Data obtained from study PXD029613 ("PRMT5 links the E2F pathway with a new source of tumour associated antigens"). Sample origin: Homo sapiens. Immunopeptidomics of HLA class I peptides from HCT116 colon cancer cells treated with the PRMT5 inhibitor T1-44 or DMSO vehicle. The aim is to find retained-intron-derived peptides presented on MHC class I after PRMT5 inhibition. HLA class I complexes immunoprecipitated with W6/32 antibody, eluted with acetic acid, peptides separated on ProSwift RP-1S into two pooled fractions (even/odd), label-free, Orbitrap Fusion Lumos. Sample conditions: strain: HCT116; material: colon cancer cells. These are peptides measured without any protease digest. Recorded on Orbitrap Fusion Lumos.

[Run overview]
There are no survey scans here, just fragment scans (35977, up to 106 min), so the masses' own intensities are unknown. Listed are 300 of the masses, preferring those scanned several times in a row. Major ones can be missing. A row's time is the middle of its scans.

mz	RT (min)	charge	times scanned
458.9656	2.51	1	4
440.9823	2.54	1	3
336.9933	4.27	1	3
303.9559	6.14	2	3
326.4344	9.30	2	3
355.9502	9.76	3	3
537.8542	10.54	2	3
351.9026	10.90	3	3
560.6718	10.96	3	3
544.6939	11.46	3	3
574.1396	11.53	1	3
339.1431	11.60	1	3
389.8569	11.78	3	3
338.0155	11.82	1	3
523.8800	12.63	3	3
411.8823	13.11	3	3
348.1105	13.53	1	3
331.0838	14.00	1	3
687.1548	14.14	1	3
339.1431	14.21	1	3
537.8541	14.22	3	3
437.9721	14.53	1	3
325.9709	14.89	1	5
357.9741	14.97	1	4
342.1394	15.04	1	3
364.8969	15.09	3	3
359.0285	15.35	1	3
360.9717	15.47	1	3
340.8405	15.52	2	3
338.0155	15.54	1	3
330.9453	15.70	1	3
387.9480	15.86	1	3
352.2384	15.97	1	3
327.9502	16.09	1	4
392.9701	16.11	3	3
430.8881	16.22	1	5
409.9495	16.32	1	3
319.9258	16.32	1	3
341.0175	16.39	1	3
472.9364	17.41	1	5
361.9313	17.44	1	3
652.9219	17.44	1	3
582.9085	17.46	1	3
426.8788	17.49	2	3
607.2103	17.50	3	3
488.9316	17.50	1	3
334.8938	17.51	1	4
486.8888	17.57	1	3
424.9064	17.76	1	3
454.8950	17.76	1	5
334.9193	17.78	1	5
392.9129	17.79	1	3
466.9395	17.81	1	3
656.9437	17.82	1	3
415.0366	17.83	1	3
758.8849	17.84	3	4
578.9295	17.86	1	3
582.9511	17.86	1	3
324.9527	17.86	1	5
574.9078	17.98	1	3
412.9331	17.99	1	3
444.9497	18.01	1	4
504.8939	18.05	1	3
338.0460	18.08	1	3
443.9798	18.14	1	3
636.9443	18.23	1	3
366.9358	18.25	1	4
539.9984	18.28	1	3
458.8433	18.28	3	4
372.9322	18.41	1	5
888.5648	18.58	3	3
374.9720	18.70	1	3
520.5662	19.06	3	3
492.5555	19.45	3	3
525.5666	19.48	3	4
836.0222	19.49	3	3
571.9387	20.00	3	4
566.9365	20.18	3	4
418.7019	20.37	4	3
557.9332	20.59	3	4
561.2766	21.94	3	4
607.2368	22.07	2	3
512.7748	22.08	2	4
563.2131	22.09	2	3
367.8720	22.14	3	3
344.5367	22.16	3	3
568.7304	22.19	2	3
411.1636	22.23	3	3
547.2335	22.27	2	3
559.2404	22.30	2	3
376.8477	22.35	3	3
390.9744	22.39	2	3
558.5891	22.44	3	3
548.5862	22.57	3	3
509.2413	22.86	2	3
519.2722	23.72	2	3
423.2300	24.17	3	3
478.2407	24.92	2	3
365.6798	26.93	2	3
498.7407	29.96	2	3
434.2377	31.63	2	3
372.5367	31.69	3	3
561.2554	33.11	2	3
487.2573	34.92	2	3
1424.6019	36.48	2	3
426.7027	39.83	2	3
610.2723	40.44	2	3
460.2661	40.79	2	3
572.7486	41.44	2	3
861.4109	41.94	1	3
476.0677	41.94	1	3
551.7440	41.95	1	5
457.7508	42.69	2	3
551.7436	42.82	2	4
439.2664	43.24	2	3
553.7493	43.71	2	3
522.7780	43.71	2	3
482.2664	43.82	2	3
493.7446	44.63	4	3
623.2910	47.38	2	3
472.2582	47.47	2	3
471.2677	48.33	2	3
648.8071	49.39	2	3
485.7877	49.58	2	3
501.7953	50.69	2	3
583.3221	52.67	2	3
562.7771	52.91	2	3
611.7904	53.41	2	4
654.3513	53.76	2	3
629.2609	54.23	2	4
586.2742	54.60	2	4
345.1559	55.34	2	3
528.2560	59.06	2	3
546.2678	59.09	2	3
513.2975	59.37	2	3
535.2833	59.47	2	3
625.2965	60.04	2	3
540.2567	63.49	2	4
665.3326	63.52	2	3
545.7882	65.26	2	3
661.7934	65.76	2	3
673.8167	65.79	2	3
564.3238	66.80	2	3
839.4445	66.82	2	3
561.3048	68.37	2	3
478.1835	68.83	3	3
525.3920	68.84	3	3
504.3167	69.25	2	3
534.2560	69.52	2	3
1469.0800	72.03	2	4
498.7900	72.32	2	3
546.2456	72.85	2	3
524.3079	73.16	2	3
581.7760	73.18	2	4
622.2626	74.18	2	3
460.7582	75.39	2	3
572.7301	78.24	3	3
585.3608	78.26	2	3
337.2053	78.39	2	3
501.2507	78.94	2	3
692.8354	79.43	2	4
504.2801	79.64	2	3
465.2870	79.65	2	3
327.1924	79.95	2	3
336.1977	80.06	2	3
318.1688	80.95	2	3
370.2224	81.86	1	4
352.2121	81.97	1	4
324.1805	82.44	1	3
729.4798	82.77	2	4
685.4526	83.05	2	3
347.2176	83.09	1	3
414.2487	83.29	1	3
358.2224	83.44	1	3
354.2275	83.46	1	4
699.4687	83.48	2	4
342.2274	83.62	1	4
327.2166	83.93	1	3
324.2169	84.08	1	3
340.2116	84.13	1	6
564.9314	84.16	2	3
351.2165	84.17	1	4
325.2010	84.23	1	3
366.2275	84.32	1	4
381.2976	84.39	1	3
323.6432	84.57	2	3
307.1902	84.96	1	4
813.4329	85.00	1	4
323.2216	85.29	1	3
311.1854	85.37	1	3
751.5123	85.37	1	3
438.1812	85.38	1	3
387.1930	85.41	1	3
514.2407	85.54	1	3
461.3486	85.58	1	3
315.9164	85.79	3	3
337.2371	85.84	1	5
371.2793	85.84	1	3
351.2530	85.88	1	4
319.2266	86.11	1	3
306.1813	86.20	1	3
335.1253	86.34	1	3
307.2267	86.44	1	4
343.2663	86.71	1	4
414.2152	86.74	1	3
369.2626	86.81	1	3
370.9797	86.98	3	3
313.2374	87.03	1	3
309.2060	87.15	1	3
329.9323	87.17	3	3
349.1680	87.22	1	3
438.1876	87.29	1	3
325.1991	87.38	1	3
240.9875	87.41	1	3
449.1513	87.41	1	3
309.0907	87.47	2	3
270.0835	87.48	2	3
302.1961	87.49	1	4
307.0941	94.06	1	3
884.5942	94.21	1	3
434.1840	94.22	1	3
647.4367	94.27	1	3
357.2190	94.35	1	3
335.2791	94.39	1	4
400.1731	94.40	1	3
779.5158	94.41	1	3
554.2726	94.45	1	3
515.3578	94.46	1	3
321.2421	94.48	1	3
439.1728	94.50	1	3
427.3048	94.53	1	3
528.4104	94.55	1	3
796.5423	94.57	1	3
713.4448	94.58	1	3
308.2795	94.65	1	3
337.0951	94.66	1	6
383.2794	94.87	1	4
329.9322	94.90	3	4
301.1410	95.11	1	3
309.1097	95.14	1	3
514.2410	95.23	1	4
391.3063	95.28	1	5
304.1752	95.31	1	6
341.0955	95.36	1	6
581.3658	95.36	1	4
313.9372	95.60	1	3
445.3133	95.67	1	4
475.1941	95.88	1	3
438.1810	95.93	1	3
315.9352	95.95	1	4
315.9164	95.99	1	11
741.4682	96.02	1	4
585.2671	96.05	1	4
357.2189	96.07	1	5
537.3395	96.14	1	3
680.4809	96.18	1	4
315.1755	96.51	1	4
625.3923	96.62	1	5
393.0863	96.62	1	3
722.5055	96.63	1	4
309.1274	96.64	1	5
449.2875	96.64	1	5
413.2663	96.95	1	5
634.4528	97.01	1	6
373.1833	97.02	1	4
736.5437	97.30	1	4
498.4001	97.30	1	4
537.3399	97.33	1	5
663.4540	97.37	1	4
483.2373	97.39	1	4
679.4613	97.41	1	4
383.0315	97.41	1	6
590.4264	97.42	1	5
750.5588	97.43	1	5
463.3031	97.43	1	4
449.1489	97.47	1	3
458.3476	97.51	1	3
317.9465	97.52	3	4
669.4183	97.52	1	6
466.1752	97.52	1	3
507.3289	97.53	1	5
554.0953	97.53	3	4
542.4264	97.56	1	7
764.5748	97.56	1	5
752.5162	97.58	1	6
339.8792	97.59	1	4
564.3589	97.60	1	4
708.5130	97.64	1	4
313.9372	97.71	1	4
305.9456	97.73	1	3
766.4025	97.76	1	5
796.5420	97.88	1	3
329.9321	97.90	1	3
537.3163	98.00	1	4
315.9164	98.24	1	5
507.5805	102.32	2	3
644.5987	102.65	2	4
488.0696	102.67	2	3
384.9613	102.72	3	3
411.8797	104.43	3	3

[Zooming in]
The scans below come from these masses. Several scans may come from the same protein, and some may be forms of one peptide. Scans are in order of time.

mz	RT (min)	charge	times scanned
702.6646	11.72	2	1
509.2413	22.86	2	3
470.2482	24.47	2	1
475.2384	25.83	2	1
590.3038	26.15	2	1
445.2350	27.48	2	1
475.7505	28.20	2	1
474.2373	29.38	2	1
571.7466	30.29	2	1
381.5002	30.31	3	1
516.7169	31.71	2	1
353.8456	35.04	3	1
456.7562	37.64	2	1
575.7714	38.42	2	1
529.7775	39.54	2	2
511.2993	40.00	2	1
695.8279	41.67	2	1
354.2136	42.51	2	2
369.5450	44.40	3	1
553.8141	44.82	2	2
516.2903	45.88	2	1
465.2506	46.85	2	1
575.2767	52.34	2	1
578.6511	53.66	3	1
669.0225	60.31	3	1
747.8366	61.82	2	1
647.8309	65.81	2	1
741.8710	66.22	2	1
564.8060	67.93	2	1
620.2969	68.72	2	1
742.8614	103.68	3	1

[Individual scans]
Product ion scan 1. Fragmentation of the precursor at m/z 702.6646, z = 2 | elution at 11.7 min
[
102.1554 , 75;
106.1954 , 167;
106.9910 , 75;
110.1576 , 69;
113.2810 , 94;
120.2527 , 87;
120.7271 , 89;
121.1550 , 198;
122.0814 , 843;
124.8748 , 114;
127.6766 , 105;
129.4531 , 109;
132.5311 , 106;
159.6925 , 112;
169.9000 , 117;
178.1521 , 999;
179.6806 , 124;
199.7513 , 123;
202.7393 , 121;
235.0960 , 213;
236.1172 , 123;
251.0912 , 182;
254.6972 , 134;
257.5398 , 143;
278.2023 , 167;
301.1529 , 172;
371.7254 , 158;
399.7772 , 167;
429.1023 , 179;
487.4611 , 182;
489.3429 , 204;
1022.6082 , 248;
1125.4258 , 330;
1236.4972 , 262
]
Fragment annotation: no assignments
ID: not identified

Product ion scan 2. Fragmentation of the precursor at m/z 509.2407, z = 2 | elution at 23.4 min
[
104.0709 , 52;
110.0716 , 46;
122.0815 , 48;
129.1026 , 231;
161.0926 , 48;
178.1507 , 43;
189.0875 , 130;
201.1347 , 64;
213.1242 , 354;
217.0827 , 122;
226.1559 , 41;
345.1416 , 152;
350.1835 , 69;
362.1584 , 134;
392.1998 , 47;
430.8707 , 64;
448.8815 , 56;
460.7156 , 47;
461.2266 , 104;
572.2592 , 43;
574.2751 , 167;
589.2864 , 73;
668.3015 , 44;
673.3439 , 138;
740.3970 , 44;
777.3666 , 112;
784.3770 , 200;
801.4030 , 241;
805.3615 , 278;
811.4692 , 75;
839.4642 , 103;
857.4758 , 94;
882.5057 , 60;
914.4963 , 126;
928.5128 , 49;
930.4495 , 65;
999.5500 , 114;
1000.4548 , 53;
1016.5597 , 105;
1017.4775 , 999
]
Fragment annotation: 213.1242 (y2 +PP) | 350.1835 (y3 +H) | 574.2751 (y5 +SH) | 673.3439 (y6 +V) | 801.4030 (y7 +Q) | 930.4495 (y8 +E) | 217.0827 (b2 +SE) | 345.1416 (b3 +Q) | 668.3015 (b6 +VSH) | 805.3615 (b7 +H) | 784.3770 (y7-NH3) | 392.1998 (y7-H2O++) | 189.0875 (a2) | 777.3666 (a7) | 1017.4775 (p) | 362.1584 (SHH internal) | 461.2266 (VSHH internal) | 110.0716 (immonium H)
ID: SEQVSHHPP
Reliability: 99%
Close rivals: none found
From: Oxysterol-binding protein-related protein 3 (OSBPL3, Q9H4L5) (or a close relative)

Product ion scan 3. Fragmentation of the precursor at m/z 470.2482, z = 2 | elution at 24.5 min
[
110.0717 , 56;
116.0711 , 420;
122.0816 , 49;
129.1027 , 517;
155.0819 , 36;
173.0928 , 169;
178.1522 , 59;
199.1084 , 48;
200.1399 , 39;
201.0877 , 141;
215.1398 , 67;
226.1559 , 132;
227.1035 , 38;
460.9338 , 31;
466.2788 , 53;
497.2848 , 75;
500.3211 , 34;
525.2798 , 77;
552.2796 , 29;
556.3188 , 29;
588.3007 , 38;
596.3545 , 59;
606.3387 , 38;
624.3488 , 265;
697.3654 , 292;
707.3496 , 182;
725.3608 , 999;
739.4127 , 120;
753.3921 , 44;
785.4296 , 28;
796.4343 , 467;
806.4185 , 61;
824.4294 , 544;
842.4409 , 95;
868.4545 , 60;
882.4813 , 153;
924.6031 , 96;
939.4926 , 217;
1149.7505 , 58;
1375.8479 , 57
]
Fragment annotation: 116.0711 (y1 +P) | 215.1398 (y2 +V) | 739.4127 (y7) | 868.4545 (y8 +E) | 201.0877 (b2 +AE) | 588.3007 (b6) | 725.3608 (b7 +H) | 824.4294 (b8 +V) | 707.3496 (b7-H2O) | 806.4185 (b8-H2O) | 173.0928 (a2) | 697.3654 (a7) | 796.4343 (a8) | 939.4926 (p) | 466.2788 (KTHV internal) | 110.0717 (immonium H)
ID: AEGTKTHVP
Reliability: 99%
Close rivals: none found
From: Kinesin heavy chain isoform 5C (KIF5C, O60282)

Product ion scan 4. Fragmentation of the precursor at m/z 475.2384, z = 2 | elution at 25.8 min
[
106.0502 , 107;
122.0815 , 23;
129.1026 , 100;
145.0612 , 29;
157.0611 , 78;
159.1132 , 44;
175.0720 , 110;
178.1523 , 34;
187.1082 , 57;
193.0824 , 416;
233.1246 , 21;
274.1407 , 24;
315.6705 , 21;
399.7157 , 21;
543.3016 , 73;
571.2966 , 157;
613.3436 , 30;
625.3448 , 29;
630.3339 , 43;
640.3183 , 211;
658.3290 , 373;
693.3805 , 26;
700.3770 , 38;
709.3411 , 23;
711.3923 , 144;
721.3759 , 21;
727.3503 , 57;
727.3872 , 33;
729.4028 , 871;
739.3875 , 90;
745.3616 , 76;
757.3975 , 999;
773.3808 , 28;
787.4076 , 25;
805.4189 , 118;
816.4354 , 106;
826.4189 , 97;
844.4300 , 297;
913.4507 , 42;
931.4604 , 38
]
Fragment annotation: 106.0502 (y1 +S) | 193.0824 (y2 +S) | 805.4189 (y9) | 145.0612 (b2 +GS) | 571.2966 (b7) | 658.3290 (b8 +S) | 757.3975 (b9 +V) | 844.4300 (b10 +S) | 175.0720 (y2-H2O) | 274.1407 (y3-H2O) | 787.4076 (y9-H2O) | 640.3183 (b8-H2O) | 739.3875 (b9-H2O) | 826.4189 (b10-H2O) | 543.3016 (a7) | 630.3339 (a8) | 729.4028 (a9) | 816.4354 (a10) | 159.1132 (VS-CO internal) | 187.1082 (VS internal)
ID: GSGGRGVSVSS
Reliability: 99%
Close rivals: none found
From: Keratin, type I cytoskeletal 19 (KRT19, P08727) (or a close relative)

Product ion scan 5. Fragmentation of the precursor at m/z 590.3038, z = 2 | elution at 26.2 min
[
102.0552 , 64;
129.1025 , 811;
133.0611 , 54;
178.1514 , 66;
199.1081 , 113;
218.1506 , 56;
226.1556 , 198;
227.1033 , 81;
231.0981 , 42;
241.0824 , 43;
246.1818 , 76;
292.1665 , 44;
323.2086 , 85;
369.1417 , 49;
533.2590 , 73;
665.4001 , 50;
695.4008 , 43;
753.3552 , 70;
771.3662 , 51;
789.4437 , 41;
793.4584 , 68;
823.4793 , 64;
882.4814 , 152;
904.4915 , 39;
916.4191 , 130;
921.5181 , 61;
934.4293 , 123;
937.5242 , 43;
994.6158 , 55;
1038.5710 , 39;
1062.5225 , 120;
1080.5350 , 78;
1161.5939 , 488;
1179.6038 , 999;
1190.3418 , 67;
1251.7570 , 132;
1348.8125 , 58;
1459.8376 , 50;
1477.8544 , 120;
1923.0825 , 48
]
Fragment annotation: 246.1818 (y2 +KV) | 665.4001 (y5 +KQY) | 793.4584 (y6 +Q) | 921.5181 (y7 +Q) | 771.3662 (b6) | 934.4293 (b7 +Y) | 1062.5225 (b8 +K) | 904.4915 (y7-NH3) | 241.0824 (b2-H2O) | 369.1417 (b3-H2O) | 753.3552 (b6-H2O) | 916.4191 (b7-H2O) | 102.0552 (a1) | 231.0981 (a2) | 1179.6038 (p)
ID: EEQQKQYKV
Reliability: 99%
Close rivals: none found
From: Nucleolar transcription factor 1 (UBTF, P17480)

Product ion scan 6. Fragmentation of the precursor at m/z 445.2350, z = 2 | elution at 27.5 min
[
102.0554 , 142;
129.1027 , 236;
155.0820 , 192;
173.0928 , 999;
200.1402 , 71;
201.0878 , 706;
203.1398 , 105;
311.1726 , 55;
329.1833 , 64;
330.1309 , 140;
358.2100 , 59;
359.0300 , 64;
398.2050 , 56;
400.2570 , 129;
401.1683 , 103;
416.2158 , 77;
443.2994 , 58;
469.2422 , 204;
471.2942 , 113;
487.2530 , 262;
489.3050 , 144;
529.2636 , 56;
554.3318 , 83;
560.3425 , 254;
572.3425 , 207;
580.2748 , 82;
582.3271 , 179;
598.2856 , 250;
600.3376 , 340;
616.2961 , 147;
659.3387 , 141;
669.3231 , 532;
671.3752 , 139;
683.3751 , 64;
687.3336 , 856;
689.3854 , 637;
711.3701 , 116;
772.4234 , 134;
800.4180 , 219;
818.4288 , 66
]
Fragment annotation: 203.1398 (y2 +IA) | 489.3050 (y5 +KSA) | 560.3425 (y6 +A) | 689.3854 (y7 +E) | 818.4288 (y8 +E) | 201.0878 (b2 +AE) | 330.1309 (b3 +E) | 401.1683 (b4 +A) | 529.2636 (b5 +K) | 616.2961 (b6 +S) | 687.3336 (b7 +A) | 800.4180 (b8 +I) | 471.2942 (y5-H2O) | 671.3752 (y7-H2O) | 598.2856 (b6-H2O) | 669.3231 (b7-H2O) | 173.0928 (a2) | 659.3387 (a7) | 772.4234 (a8) | 200.1402 (AK internal) | 311.1726 (EAK-H2O internal) | 329.1833 (EAK internal) | 358.2100 (AKSA internal) | 400.2570 (KSAI internal) | 416.2158 (EAKS internal) | 102.0554 (immonium E)
ID: AEEAKSAIA
Reliability: 99%
Close rivals: none found
From: Radixin (RDX, P35241)

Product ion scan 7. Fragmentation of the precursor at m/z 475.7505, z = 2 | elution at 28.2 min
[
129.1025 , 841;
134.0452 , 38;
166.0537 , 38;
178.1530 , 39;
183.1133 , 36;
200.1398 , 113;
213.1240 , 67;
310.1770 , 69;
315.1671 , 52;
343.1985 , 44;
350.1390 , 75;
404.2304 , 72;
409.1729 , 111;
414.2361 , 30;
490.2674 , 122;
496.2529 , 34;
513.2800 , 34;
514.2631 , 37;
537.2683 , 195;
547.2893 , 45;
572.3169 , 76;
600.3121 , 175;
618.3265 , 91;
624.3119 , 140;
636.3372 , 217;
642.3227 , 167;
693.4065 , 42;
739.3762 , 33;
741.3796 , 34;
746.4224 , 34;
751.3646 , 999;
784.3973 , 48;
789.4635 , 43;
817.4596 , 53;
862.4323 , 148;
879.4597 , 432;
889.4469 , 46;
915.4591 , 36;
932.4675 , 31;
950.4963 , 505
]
Fragment annotation: 134.0452 (y1 +D) | 409.1729 (y4 +FGA) | 537.2683 (y5 +K) | 636.3372 (y6 +V) | 751.3646 (y7 +D) | 879.4597 (y8 +K) | 200.1398 (b2 +AK) | 315.1671 (b3 +D) | 414.2361 (b4 +V) | 746.4224 (b7 +KFG) | 817.4596 (b8 +A) | 618.3265 (y6-H2O) | 862.4323 (y8-NH3) | 183.1133 (b2-NH3) | 789.4635 (a8) | 950.4963 (p) | 343.1985 (KDV internal) | 404.2304 (KFGA internal) | 490.2674 (DVKF internal)
ID: AKDVKFGAD
Reliability: 99%
Close rivals: none found
From: 60 kDa heat shock protein, mitochondrial (HSPD1, P10809)

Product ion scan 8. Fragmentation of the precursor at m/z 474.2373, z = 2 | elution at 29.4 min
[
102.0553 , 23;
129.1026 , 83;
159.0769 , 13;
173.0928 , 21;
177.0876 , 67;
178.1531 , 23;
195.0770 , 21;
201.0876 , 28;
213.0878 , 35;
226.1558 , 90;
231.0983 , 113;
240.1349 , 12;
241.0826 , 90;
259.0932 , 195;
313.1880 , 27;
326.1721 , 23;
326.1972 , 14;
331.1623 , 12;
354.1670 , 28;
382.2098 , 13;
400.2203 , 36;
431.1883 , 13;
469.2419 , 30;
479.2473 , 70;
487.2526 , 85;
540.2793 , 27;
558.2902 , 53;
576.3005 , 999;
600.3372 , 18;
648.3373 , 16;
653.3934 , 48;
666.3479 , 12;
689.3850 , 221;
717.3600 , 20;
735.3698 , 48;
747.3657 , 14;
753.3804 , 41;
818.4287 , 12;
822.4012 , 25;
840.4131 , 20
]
Fragment annotation: 177.0876 (y2 +SA) | 479.2473 (y5 +KSS) | 576.3005 (y6 +P) | 689.3850 (y7 +L) | 818.4287 (y8 +E) | 259.0932 (b2 +EE) | 159.0769 (y2-H2O) | 558.2902 (y6-H2O) | 241.0826 (b2-H2O) | 354.1670 (b3-H2O) | 666.3479 (b6-H2O) | 753.3804 (b7-H2O) | 840.4131 (b8-H2O) | 102.0553 (a1) | 231.0983 (a2) | 226.1558 (PK internal) | 313.1880 (PKS internal) | 400.2203 (PKSS internal) | 487.2526 (PKSSS internal)
ID: EELPKSSSA
Reliability: 99%
Close rivals: none found
From: Nuclear pore complex protein Nup153 (NUP153, P49790)

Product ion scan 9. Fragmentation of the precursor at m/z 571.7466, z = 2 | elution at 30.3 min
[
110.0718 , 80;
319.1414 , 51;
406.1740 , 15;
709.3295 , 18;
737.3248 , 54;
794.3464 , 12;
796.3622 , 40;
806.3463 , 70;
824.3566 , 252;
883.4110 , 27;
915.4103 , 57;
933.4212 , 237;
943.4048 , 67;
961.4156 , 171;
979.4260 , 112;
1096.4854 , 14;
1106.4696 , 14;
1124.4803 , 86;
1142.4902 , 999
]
Fragment annotation: 319.1414 (y2 +HY) | 406.1740 (y3 +S) | 883.4110 (y7) | 737.3248 (b7) | 824.3566 (b8 +S) | 961.4156 (b9 +H) | 806.3463 (b8-H2O) | 943.4048 (b9-H2O) | 709.3295 (a7) | 796.3622 (a8) | 933.4212 (a9) | 1142.4902 (p) | 110.0718 (immonium H)
ID: GSDRSSFSHY
Reliability: 90%
Close rivals: none found
From: SERPINE1 mRNA-binding protein 1 (SERBP1, Q8NC51)

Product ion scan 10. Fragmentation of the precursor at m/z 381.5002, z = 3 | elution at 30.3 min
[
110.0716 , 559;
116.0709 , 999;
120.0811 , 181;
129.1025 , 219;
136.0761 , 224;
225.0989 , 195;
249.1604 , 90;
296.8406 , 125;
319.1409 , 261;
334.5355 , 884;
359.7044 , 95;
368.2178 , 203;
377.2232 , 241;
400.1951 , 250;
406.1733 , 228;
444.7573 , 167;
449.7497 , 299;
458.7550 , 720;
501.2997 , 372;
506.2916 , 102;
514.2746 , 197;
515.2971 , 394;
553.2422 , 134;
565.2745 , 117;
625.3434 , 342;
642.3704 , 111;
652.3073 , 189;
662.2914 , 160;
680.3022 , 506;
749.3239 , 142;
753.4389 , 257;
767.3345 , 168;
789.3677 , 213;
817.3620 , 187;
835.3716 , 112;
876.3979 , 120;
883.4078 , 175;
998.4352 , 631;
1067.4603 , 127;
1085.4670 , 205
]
The same neutral mass as scan 9, at another charge and at about the same time. Recurring here: that scan's y2, y3 and y7.
Fragment annotation: 319.1409 (y2 +HY) | 406.1733 (y3 +S) | 553.2422 (y4 +F) | 883.4078 (y7 +RSS) | 998.4352 (y8 +D) | 1085.4670 (y9 +S) | 1067.4603 (y9-H2O) | 110.0716 (immonium H) | 120.0811 (immonium F) | 136.0761 (immonium Y)
ID: GSDRSSFSHY
Reliability: 99%
Close rivals: none found
From: SERPINE1 mRNA-binding protein 1 (SERBP1, Q8NC51)

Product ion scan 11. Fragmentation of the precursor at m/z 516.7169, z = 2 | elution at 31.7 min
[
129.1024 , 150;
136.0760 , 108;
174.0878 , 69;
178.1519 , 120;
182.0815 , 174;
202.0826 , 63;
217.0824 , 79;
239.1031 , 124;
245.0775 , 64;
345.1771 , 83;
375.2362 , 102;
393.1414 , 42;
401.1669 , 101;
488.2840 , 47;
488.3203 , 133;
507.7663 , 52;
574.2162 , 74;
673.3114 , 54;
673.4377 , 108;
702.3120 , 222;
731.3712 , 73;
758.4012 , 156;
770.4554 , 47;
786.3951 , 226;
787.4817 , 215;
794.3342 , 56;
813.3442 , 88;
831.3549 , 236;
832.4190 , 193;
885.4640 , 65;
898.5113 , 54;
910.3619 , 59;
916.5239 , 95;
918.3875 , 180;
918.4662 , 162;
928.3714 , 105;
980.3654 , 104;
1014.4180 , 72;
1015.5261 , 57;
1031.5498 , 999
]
Fragment annotation: 182.0815 (y1 +Y) | 239.1031 (y2 +G) | 574.2162 (y5 +YGD) | 702.3120 (y6 +K) | 831.3549 (y7 +E) | 918.3875 (y8 +S) | 202.0826 (b2 +NS) | 794.3342 (b7) | 393.1414 (y4-H2O) | 813.3442 (y7-H2O) | 174.0878 (a2) | 345.1771 (SEK internal) | 136.0760 (immonium Y)
ID: NSEKYGDGY
Reliability: 99%
Close rivals: none found
From: DBIRD complex subunit ZNF326 (ZNF326, Q5BKZ1)

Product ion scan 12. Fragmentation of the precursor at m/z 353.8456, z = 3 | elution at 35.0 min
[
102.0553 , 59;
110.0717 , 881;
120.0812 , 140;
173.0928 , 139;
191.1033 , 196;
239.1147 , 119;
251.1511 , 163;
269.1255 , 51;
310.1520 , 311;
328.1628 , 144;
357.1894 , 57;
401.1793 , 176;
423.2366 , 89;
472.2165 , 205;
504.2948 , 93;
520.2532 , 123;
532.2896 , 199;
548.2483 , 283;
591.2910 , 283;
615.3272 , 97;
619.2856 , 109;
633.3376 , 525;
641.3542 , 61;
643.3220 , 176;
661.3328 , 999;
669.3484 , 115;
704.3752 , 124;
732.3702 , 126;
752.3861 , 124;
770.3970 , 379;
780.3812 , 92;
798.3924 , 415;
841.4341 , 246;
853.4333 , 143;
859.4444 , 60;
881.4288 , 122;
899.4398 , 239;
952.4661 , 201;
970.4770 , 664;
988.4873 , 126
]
Fragment annotation: 191.1033 (y2 +TA) | 328.1628 (y3 +H) | 859.4444 (y7) | 988.4873 (y8 +E) | 357.1894 (b3 +AER) | 472.2165 (b4 +D) | 619.2856 (b5 +F) | 732.3702 (b6 +I) | 970.4770 (b8 +HT) | 310.1520 (y3-H2O) | 423.2366 (y4-H2O) | 841.4341 (y7-H2O) | 952.4661 (b8-H2O) | 173.0928 (a2) | 591.2910 (a5) | 704.3752 (a6) | 239.1147 (HT internal) | 251.1511 (IH internal) | 401.1793 (ERD internal) | 532.2896 (RDFI internal) | 548.2483 (ERDF internal) | 102.0553 (immonium E) | 110.0717 (immonium H) | 120.0812 (immonium F)
ID: AERDFIHTA
Reliability: 99%
Close rivals: none found
From: Endophilin-B2 (SH3GLB2, Q9NR46)

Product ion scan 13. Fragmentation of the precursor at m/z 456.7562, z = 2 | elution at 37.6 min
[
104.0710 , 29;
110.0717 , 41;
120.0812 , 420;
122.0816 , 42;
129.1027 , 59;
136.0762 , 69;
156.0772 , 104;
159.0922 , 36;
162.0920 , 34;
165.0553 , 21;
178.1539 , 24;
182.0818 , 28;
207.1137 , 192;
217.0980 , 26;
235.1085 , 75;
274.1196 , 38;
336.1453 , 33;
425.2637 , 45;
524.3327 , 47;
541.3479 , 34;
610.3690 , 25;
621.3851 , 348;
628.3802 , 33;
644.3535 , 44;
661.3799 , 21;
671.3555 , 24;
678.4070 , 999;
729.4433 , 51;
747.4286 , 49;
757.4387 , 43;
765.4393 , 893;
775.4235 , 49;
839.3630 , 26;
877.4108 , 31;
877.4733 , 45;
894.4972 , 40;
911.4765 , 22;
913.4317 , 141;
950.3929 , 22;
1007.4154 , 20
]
Fragment annotation: 156.0772 (y1 +H) | 425.2637 (y3 +RL) | 524.3327 (y4 +V) | 621.3851 (y5 +P) | 678.4070 (y6 +G) | 765.4393 (y7 +S) | 235.1085 (b2 +FS) | 644.3535 (b6) | 757.4387 (b7 +L) | 661.3799 (y6-NH3) | 747.4286 (y7-H2O) | 217.0980 (b2-H2O) | 274.1196 (b3-H2O) | 207.1137 (a2) | 729.4433 (a7) | 110.0717 (immonium H) | 120.0812 (immonium F)
ID: FSGPVRLH
Reliability: 99%
Close rivals: none found
From: Oxysterol-binding protein-related protein 3 (OSBPL3, Q9H4L5)

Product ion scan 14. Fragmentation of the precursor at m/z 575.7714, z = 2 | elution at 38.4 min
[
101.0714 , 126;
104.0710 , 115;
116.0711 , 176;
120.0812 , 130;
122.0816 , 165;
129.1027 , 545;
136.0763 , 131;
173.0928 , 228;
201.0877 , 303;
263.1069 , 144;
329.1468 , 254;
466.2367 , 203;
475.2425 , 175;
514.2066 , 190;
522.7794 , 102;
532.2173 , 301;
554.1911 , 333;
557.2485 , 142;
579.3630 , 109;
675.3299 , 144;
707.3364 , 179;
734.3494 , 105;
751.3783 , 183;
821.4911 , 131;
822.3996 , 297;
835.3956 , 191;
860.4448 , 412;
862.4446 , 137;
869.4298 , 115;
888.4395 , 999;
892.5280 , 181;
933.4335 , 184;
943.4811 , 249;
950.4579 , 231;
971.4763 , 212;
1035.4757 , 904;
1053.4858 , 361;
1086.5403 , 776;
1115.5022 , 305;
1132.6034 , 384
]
Fragment annotation: 116.0711 (y1 +P) | 263.1069 (y2 +M(ox)) | 675.3299 (y5 +KFH) | 822.3996 (y6 +F) | 950.4579 (y7 +Q) | 201.0877 (b2 +AE) | 329.1468 (b3 +Q) | 751.3783 (b6 +FKF) | 888.4395 (b7 +H) | 1035.4757 (b8 +M(ox)) | 933.4335 (y7-NH3) | 734.3494 (b6-NH3) | 971.4763 (b8-CH4SO) | 173.0928 (a2) | 860.4448 (a7) | 101.0714 (immonium Q) | 120.0812 (immonium F)
ID: AEQFKFHM(ox)P
Reliability: 99%
Close rivals: none found
From: Spindle and kinetochore-associated protein 2 (SKA2, Q8WVK7)

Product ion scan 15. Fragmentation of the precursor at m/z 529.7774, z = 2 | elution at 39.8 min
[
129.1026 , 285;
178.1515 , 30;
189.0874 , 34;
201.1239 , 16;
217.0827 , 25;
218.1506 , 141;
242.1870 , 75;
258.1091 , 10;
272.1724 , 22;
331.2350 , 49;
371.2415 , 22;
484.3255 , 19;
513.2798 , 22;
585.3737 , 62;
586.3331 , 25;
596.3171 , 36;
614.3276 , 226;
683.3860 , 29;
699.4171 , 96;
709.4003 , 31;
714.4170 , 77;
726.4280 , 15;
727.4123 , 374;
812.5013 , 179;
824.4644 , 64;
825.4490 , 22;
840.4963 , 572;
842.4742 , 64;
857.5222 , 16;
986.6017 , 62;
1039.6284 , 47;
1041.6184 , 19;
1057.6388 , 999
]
Fragment annotation: 272.1724 (y2 +RP) | 371.2415 (y3 +V) | 484.3255 (y4 +L) | 585.3737 (y5 +T) | 714.4170 (y6 +E) | 842.4742 (y7 +Q) | 217.0827 (b2 +SE) | 824.4644 (y7-H2O) | 825.4490 (y7-NH3) | 189.0874 (a2)
ID: SEQETLVRP
Reliability: 90%
Close rivals: none found
From: E3 ubiquitin-protein ligase Mdm2 (MDM2, Q00987)

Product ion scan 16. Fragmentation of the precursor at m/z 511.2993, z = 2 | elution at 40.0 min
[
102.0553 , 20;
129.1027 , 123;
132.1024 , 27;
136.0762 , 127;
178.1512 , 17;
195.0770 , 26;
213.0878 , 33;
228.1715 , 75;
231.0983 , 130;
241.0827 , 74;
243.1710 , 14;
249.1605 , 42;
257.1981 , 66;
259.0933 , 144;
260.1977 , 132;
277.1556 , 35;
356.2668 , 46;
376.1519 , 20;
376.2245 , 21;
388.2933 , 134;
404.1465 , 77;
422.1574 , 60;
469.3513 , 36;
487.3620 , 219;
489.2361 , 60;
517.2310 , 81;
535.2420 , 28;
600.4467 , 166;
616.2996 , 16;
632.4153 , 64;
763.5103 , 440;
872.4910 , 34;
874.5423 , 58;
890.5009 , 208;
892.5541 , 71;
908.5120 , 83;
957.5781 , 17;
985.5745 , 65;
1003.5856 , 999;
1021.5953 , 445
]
Fragment annotation: 132.1024 (y1 +L) | 260.1977 (y2 +K) | 388.2933 (y3 +K) | 487.3620 (y4 +V) | 600.4467 (y5 +I) | 763.5103 (y6 +Y) | 892.5541 (y7 +E) | 259.0933 (b2 +EE) | 422.1574 (b3 +Y) | 535.2420 (b4 +I) | 890.5009 (b7 +VKK) | 243.1710 (y2-NH3) | 469.3513 (y4-H2O) | 874.5423 (y7-H2O) | 241.0827 (b2-H2O) | 404.1465 (b3-H2O) | 517.2310 (b4-H2O) | 616.2996 (b5-H2O) | 872.4910 (b7-H2O) | 102.0553 (a1) | 231.0983 (a2) | 1021.5953 (p) | 228.1715 (VK internal) | 249.1605 (YI-CO internal) | 257.1981 (KK internal) | 277.1556 (YI internal) | 356.2668 (VKK internal) | 376.2245 (YIV internal) | 136.0762 (immonium Y)
ID: EEYIVKKL
Reliability: 99%
Close rivals: none found
From: Solute carrier family 35 member F2 (SLC35F2, Q8IXU6)

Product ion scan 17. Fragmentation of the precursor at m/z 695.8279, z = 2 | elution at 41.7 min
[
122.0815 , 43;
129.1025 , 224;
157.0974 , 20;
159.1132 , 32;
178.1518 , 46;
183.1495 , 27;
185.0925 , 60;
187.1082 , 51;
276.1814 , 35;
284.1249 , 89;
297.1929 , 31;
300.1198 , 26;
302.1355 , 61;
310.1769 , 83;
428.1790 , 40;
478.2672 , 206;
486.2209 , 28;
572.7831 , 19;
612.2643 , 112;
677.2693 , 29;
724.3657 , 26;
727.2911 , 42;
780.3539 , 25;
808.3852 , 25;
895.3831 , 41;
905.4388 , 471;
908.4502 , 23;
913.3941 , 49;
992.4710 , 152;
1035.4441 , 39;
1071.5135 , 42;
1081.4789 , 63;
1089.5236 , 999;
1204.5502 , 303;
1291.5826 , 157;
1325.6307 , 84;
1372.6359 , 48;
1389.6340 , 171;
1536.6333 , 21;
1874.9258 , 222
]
Fragment annotation: 310.1769 (y2 +KY) | 478.2672 (y4 +PA) | 808.3852 (y7 +NTD) | 905.4388 (y8 +P) | 992.4710 (y9 +S) | 1089.5236 (y10 +P) | 1204.5502 (y11 +D) | 1291.5826 (y12 +S) | 187.1082 (b2 +VS) | 302.1355 (b3 +D) | 486.2209 (b5 +PS) | 913.3941 (b9) | 1081.4789 (b11 +PA) | 1071.5135 (y10-H2O) | 284.1249 (b3-H2O) | 780.3539 (b8-H2O) | 895.3831 (b9-H2O) | 159.1132 (a2) | 157.0974 (PS-CO internal) | 185.0925 (PS internal) | 297.1929 (PAK internal) | 300.1198 (SDP internal) | 428.1790 (PNTD internal) | 612.2643 (PSPNTD internal)
ID: VSDPSPNTDPAKY
Reliability: 99%
Close rivals: none found
From: Zinc finger protein 275 (ZNF275, Q9NSD4)

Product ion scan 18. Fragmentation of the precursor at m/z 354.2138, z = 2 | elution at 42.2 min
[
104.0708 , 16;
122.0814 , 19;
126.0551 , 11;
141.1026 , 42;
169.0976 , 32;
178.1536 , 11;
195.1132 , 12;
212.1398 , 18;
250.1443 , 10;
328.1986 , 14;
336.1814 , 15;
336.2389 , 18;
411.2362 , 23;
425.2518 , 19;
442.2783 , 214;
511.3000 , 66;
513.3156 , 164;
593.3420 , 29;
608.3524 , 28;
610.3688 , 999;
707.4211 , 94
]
Fragment annotation: 212.1398 (y2 +PP-(amid)) | 328.1986 (b4) | 425.2518 (b5 +P) | 593.3420 (b7 +AP) | 169.0976 (b2-NH3) | 707.4211 (p)
ID: KGAAPAPP-(amid)
Reliability: 90%
Close rivals: none found
From: Treacle protein (TCOF1, Q13428)

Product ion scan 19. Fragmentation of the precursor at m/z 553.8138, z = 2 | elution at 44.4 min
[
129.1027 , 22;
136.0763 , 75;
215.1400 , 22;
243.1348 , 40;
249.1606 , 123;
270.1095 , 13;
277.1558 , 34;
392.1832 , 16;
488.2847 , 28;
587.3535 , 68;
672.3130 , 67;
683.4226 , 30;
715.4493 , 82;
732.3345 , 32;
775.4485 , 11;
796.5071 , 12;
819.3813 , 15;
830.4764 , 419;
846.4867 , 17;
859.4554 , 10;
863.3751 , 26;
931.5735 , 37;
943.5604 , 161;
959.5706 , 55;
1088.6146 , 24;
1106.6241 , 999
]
Fragment annotation: 488.2847 (y4) | 587.3535 (y5 +V) | 715.4493 (y6 +K) | 830.4764 (y7 +D) | 943.5604 (y8 +L) | 277.1558 (b2 +YL) | 392.1832 (b3 +D) | 775.4485 (b6 +KVR) | 846.4867 (b7 +A) | 959.5706 (b8 +L) | 243.1348 (y2-H2O) | 249.1606 (a2) | 931.5735 (a8) | 1106.6241 (p) | 136.0763 (immonium Y)
ID: YLDKVRALE
Reliability: 99%
Close rivals: none found
From: Keratin, type I cytoskeletal 19 (KRT19, P08727) (or a close relative)

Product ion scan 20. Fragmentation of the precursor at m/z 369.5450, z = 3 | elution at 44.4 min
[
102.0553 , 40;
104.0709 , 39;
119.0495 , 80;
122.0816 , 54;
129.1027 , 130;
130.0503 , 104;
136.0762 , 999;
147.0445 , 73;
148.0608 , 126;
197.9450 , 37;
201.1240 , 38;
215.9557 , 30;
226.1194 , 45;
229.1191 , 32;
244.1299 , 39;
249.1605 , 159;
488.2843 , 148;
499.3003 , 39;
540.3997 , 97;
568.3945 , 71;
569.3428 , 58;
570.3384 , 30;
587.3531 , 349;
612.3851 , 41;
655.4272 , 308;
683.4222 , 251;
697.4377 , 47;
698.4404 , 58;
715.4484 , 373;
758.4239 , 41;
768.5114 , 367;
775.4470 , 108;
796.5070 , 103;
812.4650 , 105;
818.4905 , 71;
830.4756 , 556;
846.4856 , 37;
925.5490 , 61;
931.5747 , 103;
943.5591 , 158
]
The same neutral mass as scan 19, in a different charge state and at about the same time. Recurring here: that scan's b6, b7, y4, y5, y6, y7 and y8.
Fragment annotation: 148.0608 (y1 +E) | 488.2843 (y4 +RAL) | 587.3531 (y5 +V) | 715.4484 (y6 +K) | 830.4756 (y7 +D) | 943.5591 (y8 +L) | 775.4470 (b6) | 846.4856 (b7 +A) | 130.0503 (y1-H2O) | 569.3428 (y5-H2O) | 697.4377 (y6-H2O) | 812.4650 (y7-H2O) | 925.5490 (y8-H2O) | 758.4239 (b6-NH3) | 249.1605 (a2) | 818.4905 (a7) | 201.1240 (LD-CO internal) | 229.1191 (LD internal) | 244.1299 (DK internal) | 499.3003 (DKVR internal) | 102.0553 (immonium E) | 136.0762 (immonium Y)
ID: YLDKVRALE
Reliability: 99%
Close rivals: none found
From: Keratin, type I cytoskeletal 19 (KRT19, P08727) (or a close relative)

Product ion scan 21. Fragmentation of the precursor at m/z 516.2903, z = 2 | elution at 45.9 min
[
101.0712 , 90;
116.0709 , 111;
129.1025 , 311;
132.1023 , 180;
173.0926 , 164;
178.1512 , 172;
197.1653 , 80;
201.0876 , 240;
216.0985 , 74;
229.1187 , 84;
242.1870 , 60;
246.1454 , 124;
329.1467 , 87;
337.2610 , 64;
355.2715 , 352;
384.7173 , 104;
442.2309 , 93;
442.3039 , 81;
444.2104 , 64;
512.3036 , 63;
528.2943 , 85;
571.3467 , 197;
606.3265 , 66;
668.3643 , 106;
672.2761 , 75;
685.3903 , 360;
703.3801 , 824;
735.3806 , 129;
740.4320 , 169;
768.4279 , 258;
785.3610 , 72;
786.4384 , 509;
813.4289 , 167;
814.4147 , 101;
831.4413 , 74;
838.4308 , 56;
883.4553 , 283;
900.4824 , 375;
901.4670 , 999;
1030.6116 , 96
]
Fragment annotation: 132.1023 (y1 +L) | 246.1454 (y2 +N) | 242.1870 (b2 +KL) | 355.2715 (b3 +L) | 442.3039 (b4 +S) | 571.3467 (b5 +E) | 685.3903 (b6 +N) | 786.4384 (b7 +T) | 900.4824 (b8 +N) | 229.1187 (y2-NH3) | 444.2104 (y4-NH3) | 337.2610 (b3-H2O) | 668.3643 (b6-NH3) | 768.4279 (b7-H2O) | 384.7173 (b7-H2O++) | 883.4553 (b8-NH3) | 442.2309 (b8-NH3++) | 216.0985 (NT internal)
ID: KLLSENTNL
Reliability: 99%
Close rivals: none found
From: C-Maf-inducing protein (CMIP, Q8IY22)

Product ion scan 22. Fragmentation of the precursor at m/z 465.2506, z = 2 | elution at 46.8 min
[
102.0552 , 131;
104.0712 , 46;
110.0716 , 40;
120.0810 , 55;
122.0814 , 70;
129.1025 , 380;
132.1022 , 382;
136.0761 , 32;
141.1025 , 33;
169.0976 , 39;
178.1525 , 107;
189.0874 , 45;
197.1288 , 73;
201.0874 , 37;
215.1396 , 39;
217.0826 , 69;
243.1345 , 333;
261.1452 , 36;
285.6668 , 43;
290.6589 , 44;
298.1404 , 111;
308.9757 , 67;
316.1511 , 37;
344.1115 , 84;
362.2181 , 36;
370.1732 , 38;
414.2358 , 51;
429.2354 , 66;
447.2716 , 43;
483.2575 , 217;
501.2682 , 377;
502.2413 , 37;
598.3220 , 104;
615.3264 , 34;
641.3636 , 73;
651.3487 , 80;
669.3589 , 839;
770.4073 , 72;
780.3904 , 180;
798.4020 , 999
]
Fragment annotation: 132.1022 (y1 +L) | 261.1452 (y2 +E) | 429.2354 (y4 +PA) | 414.2358 (b4) | 501.2682 (b5 +S) | 598.3220 (b6 +P) | 669.3589 (b7 +A) | 798.4020 (b8 +E) | 243.1345 (y2-H2O) | 169.0976 (b2-NH3) | 483.2575 (b5-H2O) | 290.6589 (b6-H2O++) | 651.3487 (b7-H2O) | 780.3904 (b8-H2O) | 641.3636 (a7) | 770.4073 (a8) | 201.0874 (AE internal) | 298.1404 (PAE internal) | 316.1511 (DLS internal) | 102.0552 (immonium E)
ID: KGDLSPAEL
Reliability: 99%
Close rivals: none found
From: Elongator complex protein 3 (ELP3, Q9H9T3)

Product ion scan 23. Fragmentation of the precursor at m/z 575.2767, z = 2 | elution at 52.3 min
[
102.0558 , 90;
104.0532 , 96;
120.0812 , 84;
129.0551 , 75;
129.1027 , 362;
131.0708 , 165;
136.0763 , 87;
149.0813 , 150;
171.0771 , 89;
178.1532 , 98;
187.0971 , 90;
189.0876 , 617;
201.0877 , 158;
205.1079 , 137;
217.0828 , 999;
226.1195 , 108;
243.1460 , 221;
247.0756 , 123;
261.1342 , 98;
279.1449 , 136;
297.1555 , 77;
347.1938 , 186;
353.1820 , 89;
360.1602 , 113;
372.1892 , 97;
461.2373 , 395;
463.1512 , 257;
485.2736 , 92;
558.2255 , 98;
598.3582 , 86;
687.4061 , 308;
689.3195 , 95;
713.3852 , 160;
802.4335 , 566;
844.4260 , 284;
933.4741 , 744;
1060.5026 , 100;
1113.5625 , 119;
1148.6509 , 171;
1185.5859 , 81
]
Fragment annotation: 347.1938 (y3 +KEA) | 461.2373 (y4 +N) | 687.4061 (y6 +LI) | 802.4335 (y7 +D) | 933.4741 (y8 +M) | 217.0828 (b2 +SE) | 463.1512 (b4 +MD) | 689.3195 (b6 +LI) | 1060.5026 (b9 +NKE) | 201.0877 (y2-H2O) | 558.2255 (b5-H2O) | 189.0876 (a2) | 243.1460 (NK internal) | 247.0756 (MD internal) | 360.1602 (MDL internal) | 372.1892 (NKE internal) | 485.2736 (INKE internal) | 102.0558 (immonium E) | 104.0532 (immonium M)
ID: SEMDLINKEA
Reliability: 99%
Close rivals: none found
From: Chromodomain-helicase-DNA-binding protein 6 (CHD6, Q8TD26)

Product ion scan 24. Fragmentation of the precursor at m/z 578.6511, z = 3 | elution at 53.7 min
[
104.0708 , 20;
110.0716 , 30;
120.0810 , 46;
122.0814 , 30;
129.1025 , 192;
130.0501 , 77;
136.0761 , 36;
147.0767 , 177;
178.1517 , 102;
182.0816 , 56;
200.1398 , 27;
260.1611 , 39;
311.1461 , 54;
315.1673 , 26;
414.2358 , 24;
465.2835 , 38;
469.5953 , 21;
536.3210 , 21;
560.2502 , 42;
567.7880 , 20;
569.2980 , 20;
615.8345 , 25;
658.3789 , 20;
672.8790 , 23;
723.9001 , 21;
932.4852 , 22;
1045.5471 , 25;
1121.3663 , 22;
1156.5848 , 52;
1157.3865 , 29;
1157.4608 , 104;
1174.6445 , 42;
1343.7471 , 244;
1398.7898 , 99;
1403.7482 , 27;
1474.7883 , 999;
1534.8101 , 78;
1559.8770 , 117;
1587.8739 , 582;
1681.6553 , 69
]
Against scan 7, this peptide measures about 783.45 Da heavier. Shared peaks include that scan's b2, b3 and b4. Shifted by that mass: scan 7's y7 to 1534.8101 (y14 here).
Fragment annotation: 147.0767 (y1 +Q) | 260.1611 (y2 +L) | 1045.5471 (y10) | 1534.8101 (y14) | 200.1398 (b2 +AK) | 315.1673 (b3 +D) | 414.2358 (b4 +V) | 932.4852 (b9) | 615.8345 (b12++ +ARA) | 1343.7471 (b13 +L) | 1474.7883 (b14 +M) | 1587.8739 (b15 +L) | 130.0501 (y1-NH3) | 1559.8770 (a15) | 120.0810 (immonium F)
ID: AKDVKFGADARALMLQ
Reliability: 98%
Close rivals: none found
From: 60 kDa heat shock protein, mitochondrial (HSPD1, P10809)

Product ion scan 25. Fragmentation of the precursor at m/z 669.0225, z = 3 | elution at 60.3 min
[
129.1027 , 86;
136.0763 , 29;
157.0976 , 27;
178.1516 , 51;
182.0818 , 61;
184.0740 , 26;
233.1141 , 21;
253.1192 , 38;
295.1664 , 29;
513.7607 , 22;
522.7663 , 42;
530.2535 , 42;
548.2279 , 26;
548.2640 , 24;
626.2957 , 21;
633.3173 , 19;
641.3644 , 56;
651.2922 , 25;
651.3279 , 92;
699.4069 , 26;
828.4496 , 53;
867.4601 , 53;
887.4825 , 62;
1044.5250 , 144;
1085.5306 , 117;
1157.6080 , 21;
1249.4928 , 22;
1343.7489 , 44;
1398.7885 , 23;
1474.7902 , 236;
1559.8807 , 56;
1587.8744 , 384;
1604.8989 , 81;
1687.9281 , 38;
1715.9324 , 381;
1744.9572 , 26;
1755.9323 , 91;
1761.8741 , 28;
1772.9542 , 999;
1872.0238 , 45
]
Against scan 24, this peptide measures about 271.11 Da heavier. Shared peaks include that scan's b13, b14 and b15.
Fragment annotation: 233.1141 (y2 +VD) | 1343.7489 (b13) | 1474.7902 (b14 +M) | 1587.8744 (b15 +L) | 1715.9324 (b16 +Q) | 1772.9542 (b17 +G) | 1872.0238 (b18 +V) | 1755.9323 (b17-NH3) | 1559.8807 (a15) | 1687.9281 (a16) | 1744.9572 (a17) | 129.1027 (GV-CO internal) | 157.0976 (GV internal)
ID: AKDVKFGADARALMLQGVD
Reliability: 90%
Close rivals: none found
From: 60 kDa heat shock protein, mitochondrial (HSPD1, P10809)

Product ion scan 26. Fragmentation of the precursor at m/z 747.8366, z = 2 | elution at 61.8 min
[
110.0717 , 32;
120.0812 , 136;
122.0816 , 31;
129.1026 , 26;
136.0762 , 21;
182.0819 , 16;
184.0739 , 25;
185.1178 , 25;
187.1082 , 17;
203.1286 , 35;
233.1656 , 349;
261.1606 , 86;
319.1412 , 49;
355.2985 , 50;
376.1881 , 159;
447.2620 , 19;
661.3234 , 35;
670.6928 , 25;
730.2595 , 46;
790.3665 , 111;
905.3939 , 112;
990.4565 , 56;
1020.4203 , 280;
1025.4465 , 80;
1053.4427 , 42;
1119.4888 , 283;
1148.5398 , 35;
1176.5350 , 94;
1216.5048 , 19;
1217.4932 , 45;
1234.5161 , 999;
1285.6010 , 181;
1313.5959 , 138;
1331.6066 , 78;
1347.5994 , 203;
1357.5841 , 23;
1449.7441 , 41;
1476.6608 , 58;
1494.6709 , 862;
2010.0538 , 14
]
Fragment annotation: 182.0819 (y1 +Y) | 319.1412 (y2 +H) | 661.3234 (y4 +RW) | 790.3665 (y5 +E) | 905.3939 (y6 +D) | 1020.4203 (y7 +D) | 1119.4888 (y8 +V) | 1234.5161 (y9 +D) | 1347.5994 (y10 +I) | 261.1606 (b2 +FI) | 376.1881 (b3 +D) | 990.4565 (b8) | 1176.5350 (b9 +W) | 1313.5959 (b10 +H) | 1216.5048 (y9-H2O) | 1217.4932 (y9-NH3) | 233.1656 (a2) | 1148.5398 (a9) | 1285.6010 (a10) | 1494.6709 (p) | 110.0717 (immonium H) | 120.0812 (immonium F) | 136.0762 (immonium Y)
ID: FIDVDDERWHY
Reliability: 99%
Close rivals: none found
From: Histone acetyltransferase type B catalytic subunit (HAT1, O14929)

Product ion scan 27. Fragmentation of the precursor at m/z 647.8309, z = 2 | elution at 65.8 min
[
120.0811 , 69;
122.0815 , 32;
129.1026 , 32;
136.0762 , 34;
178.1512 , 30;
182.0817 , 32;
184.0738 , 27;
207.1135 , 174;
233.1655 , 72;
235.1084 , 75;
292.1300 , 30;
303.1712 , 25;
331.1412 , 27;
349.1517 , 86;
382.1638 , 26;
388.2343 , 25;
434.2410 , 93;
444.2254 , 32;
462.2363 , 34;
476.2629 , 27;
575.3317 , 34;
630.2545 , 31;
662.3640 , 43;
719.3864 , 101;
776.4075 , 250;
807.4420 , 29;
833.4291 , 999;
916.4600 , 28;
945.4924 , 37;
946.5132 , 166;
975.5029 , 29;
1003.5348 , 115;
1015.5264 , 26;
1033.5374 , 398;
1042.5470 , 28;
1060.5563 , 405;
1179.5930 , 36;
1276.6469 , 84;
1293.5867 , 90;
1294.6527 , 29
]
Fragment annotation: 476.2629 (y4) | 575.3317 (y5 +V) | 662.3640 (y6 +S) | 719.3864 (y7 +G) | 776.4075 (y8 +G) | 833.4291 (y9 +G) | 946.5132 (y10 +L) | 1003.5348 (y11 +G) | 1060.5563 (y12 +G) | 235.1084 (b2 +SF) | 292.1300 (b3 +G) | 349.1517 (b4 +G) | 462.2363 (b5 +L) | 975.5029 (b11) | 1179.5930 (b13 +FG) | 1042.5470 (y12-H2O) | 331.1412 (b4-H2O) | 444.2254 (b5-H2O) | 207.1135 (a2) | 434.2410 (a5) | 1294.6527 (p) | 120.0811 (immonium F)
ID: SFGGLGGGSVRFGP
Reliability: 99%
Close rivals: none found
From: Keratin, type I cytoskeletal 19 (KRT19, P08727) (or a close relative)

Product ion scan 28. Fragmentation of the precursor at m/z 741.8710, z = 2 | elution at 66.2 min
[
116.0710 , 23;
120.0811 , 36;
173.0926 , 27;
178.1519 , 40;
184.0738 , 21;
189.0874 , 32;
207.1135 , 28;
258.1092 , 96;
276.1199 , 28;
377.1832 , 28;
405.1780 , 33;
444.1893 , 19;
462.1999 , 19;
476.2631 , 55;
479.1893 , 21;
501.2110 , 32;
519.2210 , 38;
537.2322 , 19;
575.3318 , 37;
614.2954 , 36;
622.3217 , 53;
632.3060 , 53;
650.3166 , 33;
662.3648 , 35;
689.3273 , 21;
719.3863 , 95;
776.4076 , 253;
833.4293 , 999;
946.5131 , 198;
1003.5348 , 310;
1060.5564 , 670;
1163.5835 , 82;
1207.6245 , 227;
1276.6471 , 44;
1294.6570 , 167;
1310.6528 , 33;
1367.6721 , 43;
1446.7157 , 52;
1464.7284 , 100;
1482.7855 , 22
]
Relative to scan 27, this peptide measures about 188.08 Da heavier. Shared peaks include that scan's y5, y6, y7, y8, y9, y10, y11 and y12. Shifted by that mass: that scan's b4 to 537.2322 (b6 here), b5 to 650.3166 (b7 here), b11 to 1163.5835 (b13 here), b13 to 1367.6721 (b15 here).
Fragment annotation: 116.0710 (y1 +P) | 173.0926 (y2 +G) | 476.2631 (y4 +RF) | 575.3318 (y5 +V) | 662.3648 (y6 +S) | 719.3863 (y7 +G) | 776.4076 (y8 +G) | 833.4293 (y9 +G) | 946.5131 (y10 +L) | 1003.5348 (y11 +G) | 1060.5564 (y12 +G) | 1207.6245 (y13 +F) | 1294.6570 (y14 +S) | 189.0874 (b2 +TS) | 276.1199 (b3 +S) | 537.2322 (b6 +FGG) | 650.3166 (b7 +L) | 1163.5835 (b13) | 1310.6528 (b14 +F) | 1367.6721 (b15 +G) | 1276.6471 (y14-H2O) | 258.1092 (b3-H2O) | 405.1780 (b4-H2O) | 462.1999 (b5-H2O) | 519.2210 (b6-H2O) | 632.3060 (b7-H2O) | 689.3273 (b8-H2O) | 622.3217 (a7) | 120.0811 (immonium F)
ID: TSSFGGLGGGSVRFGP
Reliability: 99%
Close rivals: none found
From: Keratin, type I cytoskeletal 19 (KRT19, P08727) (or a close relative)

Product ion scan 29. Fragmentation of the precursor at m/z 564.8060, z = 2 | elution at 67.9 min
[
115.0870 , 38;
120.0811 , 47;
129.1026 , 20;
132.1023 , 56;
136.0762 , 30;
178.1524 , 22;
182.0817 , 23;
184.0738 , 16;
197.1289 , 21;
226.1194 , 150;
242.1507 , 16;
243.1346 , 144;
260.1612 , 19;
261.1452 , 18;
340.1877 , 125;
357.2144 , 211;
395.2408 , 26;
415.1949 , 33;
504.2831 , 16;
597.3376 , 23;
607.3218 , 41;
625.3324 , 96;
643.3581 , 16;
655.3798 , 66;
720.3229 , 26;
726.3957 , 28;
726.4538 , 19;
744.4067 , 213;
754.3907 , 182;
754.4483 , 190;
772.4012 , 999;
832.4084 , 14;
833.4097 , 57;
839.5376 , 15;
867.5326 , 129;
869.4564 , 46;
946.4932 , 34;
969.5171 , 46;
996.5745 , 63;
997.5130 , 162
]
Fragment annotation: 132.1023 (y1 +I) | 260.1612 (y2 +Q) | 357.2144 (y3 +P) | 504.2831 (y4 +F) | 415.1949 (b3 +EER) | 625.3324 (b5 +PL) | 772.4012 (b6 +F) | 869.4564 (b7 +P) | 997.5130 (b8 +Q) | 242.1507 (y2-H2O) | 243.1346 (y2-NH3) | 340.1877 (y3-NH3) | 607.3218 (b5-H2O) | 754.3907 (b6-H2O) | 597.3376 (a5) | 744.4067 (a6) | 969.5171 (a8) | 226.1194 (PQ internal) | 120.0811 (immonium F)
ID: EERPLFPQI
Reliability: 99%
Close rivals: none found
From: Serine/threonine-protein kinase A-Raf (ARAF, P10398) (or a close relative)

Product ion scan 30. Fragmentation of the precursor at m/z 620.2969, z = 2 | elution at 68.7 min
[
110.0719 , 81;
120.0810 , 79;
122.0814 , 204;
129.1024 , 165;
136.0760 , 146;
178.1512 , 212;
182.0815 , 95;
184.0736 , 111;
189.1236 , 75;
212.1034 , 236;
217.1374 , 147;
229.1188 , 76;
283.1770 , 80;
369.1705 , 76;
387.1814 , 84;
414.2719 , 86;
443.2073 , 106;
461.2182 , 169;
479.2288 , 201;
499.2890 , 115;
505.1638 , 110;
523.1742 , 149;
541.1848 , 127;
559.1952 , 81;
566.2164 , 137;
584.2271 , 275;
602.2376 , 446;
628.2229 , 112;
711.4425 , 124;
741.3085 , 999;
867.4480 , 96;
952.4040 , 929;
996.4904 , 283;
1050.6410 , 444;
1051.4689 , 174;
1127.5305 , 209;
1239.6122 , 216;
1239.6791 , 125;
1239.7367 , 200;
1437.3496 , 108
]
Fragment annotation: 189.1236 (y2 +GL) | 499.2890 (y5 +PNV) | 628.2229 (b5) | 741.3085 (b6 +L) | 952.4040 (b8 +PN) | 1051.4689 (b9 +V) | 110.0719 (immonium H)
ID: HM(ox)MPDLPNVGL
Reliability: 50%
Close rivals: HMM(ox)PDLPNVGL (prob. 40%)
The doubt is over which residue is modified.
From: Elongator complex protein 3 (ELP3, Q9H9T3)

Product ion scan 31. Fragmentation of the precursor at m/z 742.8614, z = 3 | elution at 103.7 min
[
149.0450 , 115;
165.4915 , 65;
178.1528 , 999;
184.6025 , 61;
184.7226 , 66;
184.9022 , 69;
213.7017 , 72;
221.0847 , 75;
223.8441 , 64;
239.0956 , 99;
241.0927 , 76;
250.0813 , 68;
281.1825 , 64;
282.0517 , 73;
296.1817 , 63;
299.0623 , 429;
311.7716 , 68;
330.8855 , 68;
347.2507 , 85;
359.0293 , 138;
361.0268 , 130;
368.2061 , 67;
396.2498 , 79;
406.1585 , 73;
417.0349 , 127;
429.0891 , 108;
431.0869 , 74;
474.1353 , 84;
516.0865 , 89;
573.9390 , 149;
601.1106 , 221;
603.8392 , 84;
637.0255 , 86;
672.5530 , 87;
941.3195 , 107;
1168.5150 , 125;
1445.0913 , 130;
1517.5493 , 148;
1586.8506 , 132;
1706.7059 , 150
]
Fragment annotation: no assignments
ID: unidentified

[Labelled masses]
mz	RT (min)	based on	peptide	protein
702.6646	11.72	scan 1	unlabelled	-
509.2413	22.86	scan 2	SEQVSHHPP	OSBPL3 (or a close relative)
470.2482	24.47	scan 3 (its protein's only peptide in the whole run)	AEGTKTHVP	KIF5C (rests on one peptide)
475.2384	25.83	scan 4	GSGGRGVSVSS	KRT19 (or a close relative)
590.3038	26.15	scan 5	EEQQKQYKV	UBTF
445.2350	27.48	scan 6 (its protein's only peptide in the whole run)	AEEAKSAIA	RDX (rests on one peptide)
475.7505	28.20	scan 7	AKDVKFGAD	HSPD1
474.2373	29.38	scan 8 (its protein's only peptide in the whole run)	EELPKSSSA	NUP153 (rests on one peptide)
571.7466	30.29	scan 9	GSDRSSFSHY	SERBP1
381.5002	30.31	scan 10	GSDRSSFSHY	SERBP1
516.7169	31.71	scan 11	NSEKYGDGY	ZNF326
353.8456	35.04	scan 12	AERDFIHTA	SH3GLB2
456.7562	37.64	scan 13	FSGPVRLH	OSBPL3
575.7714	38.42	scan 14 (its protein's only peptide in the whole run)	AEQFKFHM(ox)P	SKA2 (rests on one peptide)
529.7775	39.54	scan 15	SEQETLVRP	MDM2
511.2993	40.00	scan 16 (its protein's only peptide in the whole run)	EEYIVKKL	SLC35F2 (rests on one peptide)
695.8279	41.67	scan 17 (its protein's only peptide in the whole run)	VSDPSPNTDPAKY	ZNF275 (rests on one peptide)
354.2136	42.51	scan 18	KGAAPAPP-(amid)	TCOF1
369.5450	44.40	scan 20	YLDKVRALE	KRT19 (or a close relative)
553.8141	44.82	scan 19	YLDKVRALE	KRT19 (or a close relative)
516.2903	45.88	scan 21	KLLSENTNL	CMIP
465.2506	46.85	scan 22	KGDLSPAEL	ELP3
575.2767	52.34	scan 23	SEMDLINKEA	CHD6
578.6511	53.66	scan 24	AKDVKFGADARALMLQ	HSPD1
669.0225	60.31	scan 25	AKDVKFGADARALMLQGVD	HSPD1
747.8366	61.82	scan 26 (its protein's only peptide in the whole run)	FIDVDDERWHY	HAT1 (rests on one peptide)
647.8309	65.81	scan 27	SFGGLGGGSVRFGP	KRT19 (or a close relative)
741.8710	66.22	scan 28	TSSFGGLGGGSVRFGP	KRT19 (or a close relative)
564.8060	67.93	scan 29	EERPLFPQI	ARAF (or a close relative)
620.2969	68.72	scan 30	HM(ox)MPDLPNVGL (site uncertain)	ELP3
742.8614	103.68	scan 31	unlabelled	-

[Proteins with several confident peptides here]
- Scans 2 and 13: 2 peptides of Oxysterol-binding protein-related protein 3 (OSBPL3, Q9H4L5). These scans cover residues 295-302 and 626-634 of its 887 residues. 1 of the peptides could also come from a close relative.
- Scans 4, 19, 20, 27 and 28: 4 peptides of Keratin, type I cytoskeletal 19 (KRT19, P08727). These scans cover residues 12-27, 39-49 and 94-102 of its 400 residues. 1 of the peptides could also come from a close relative.
- Scans 7, 24 and 25: 3 peptides of 60 kDa heat shock protein, mitochondrial (HSPD1, P10809). These scans cover residues 27-45 of its 573 residues.
- Scans 22 and 30: 2 peptides of Elongator complex protein 3 (ELP3, Q9H9T3). These scans cover residues 6-14 and 284-294 of its 547 residues.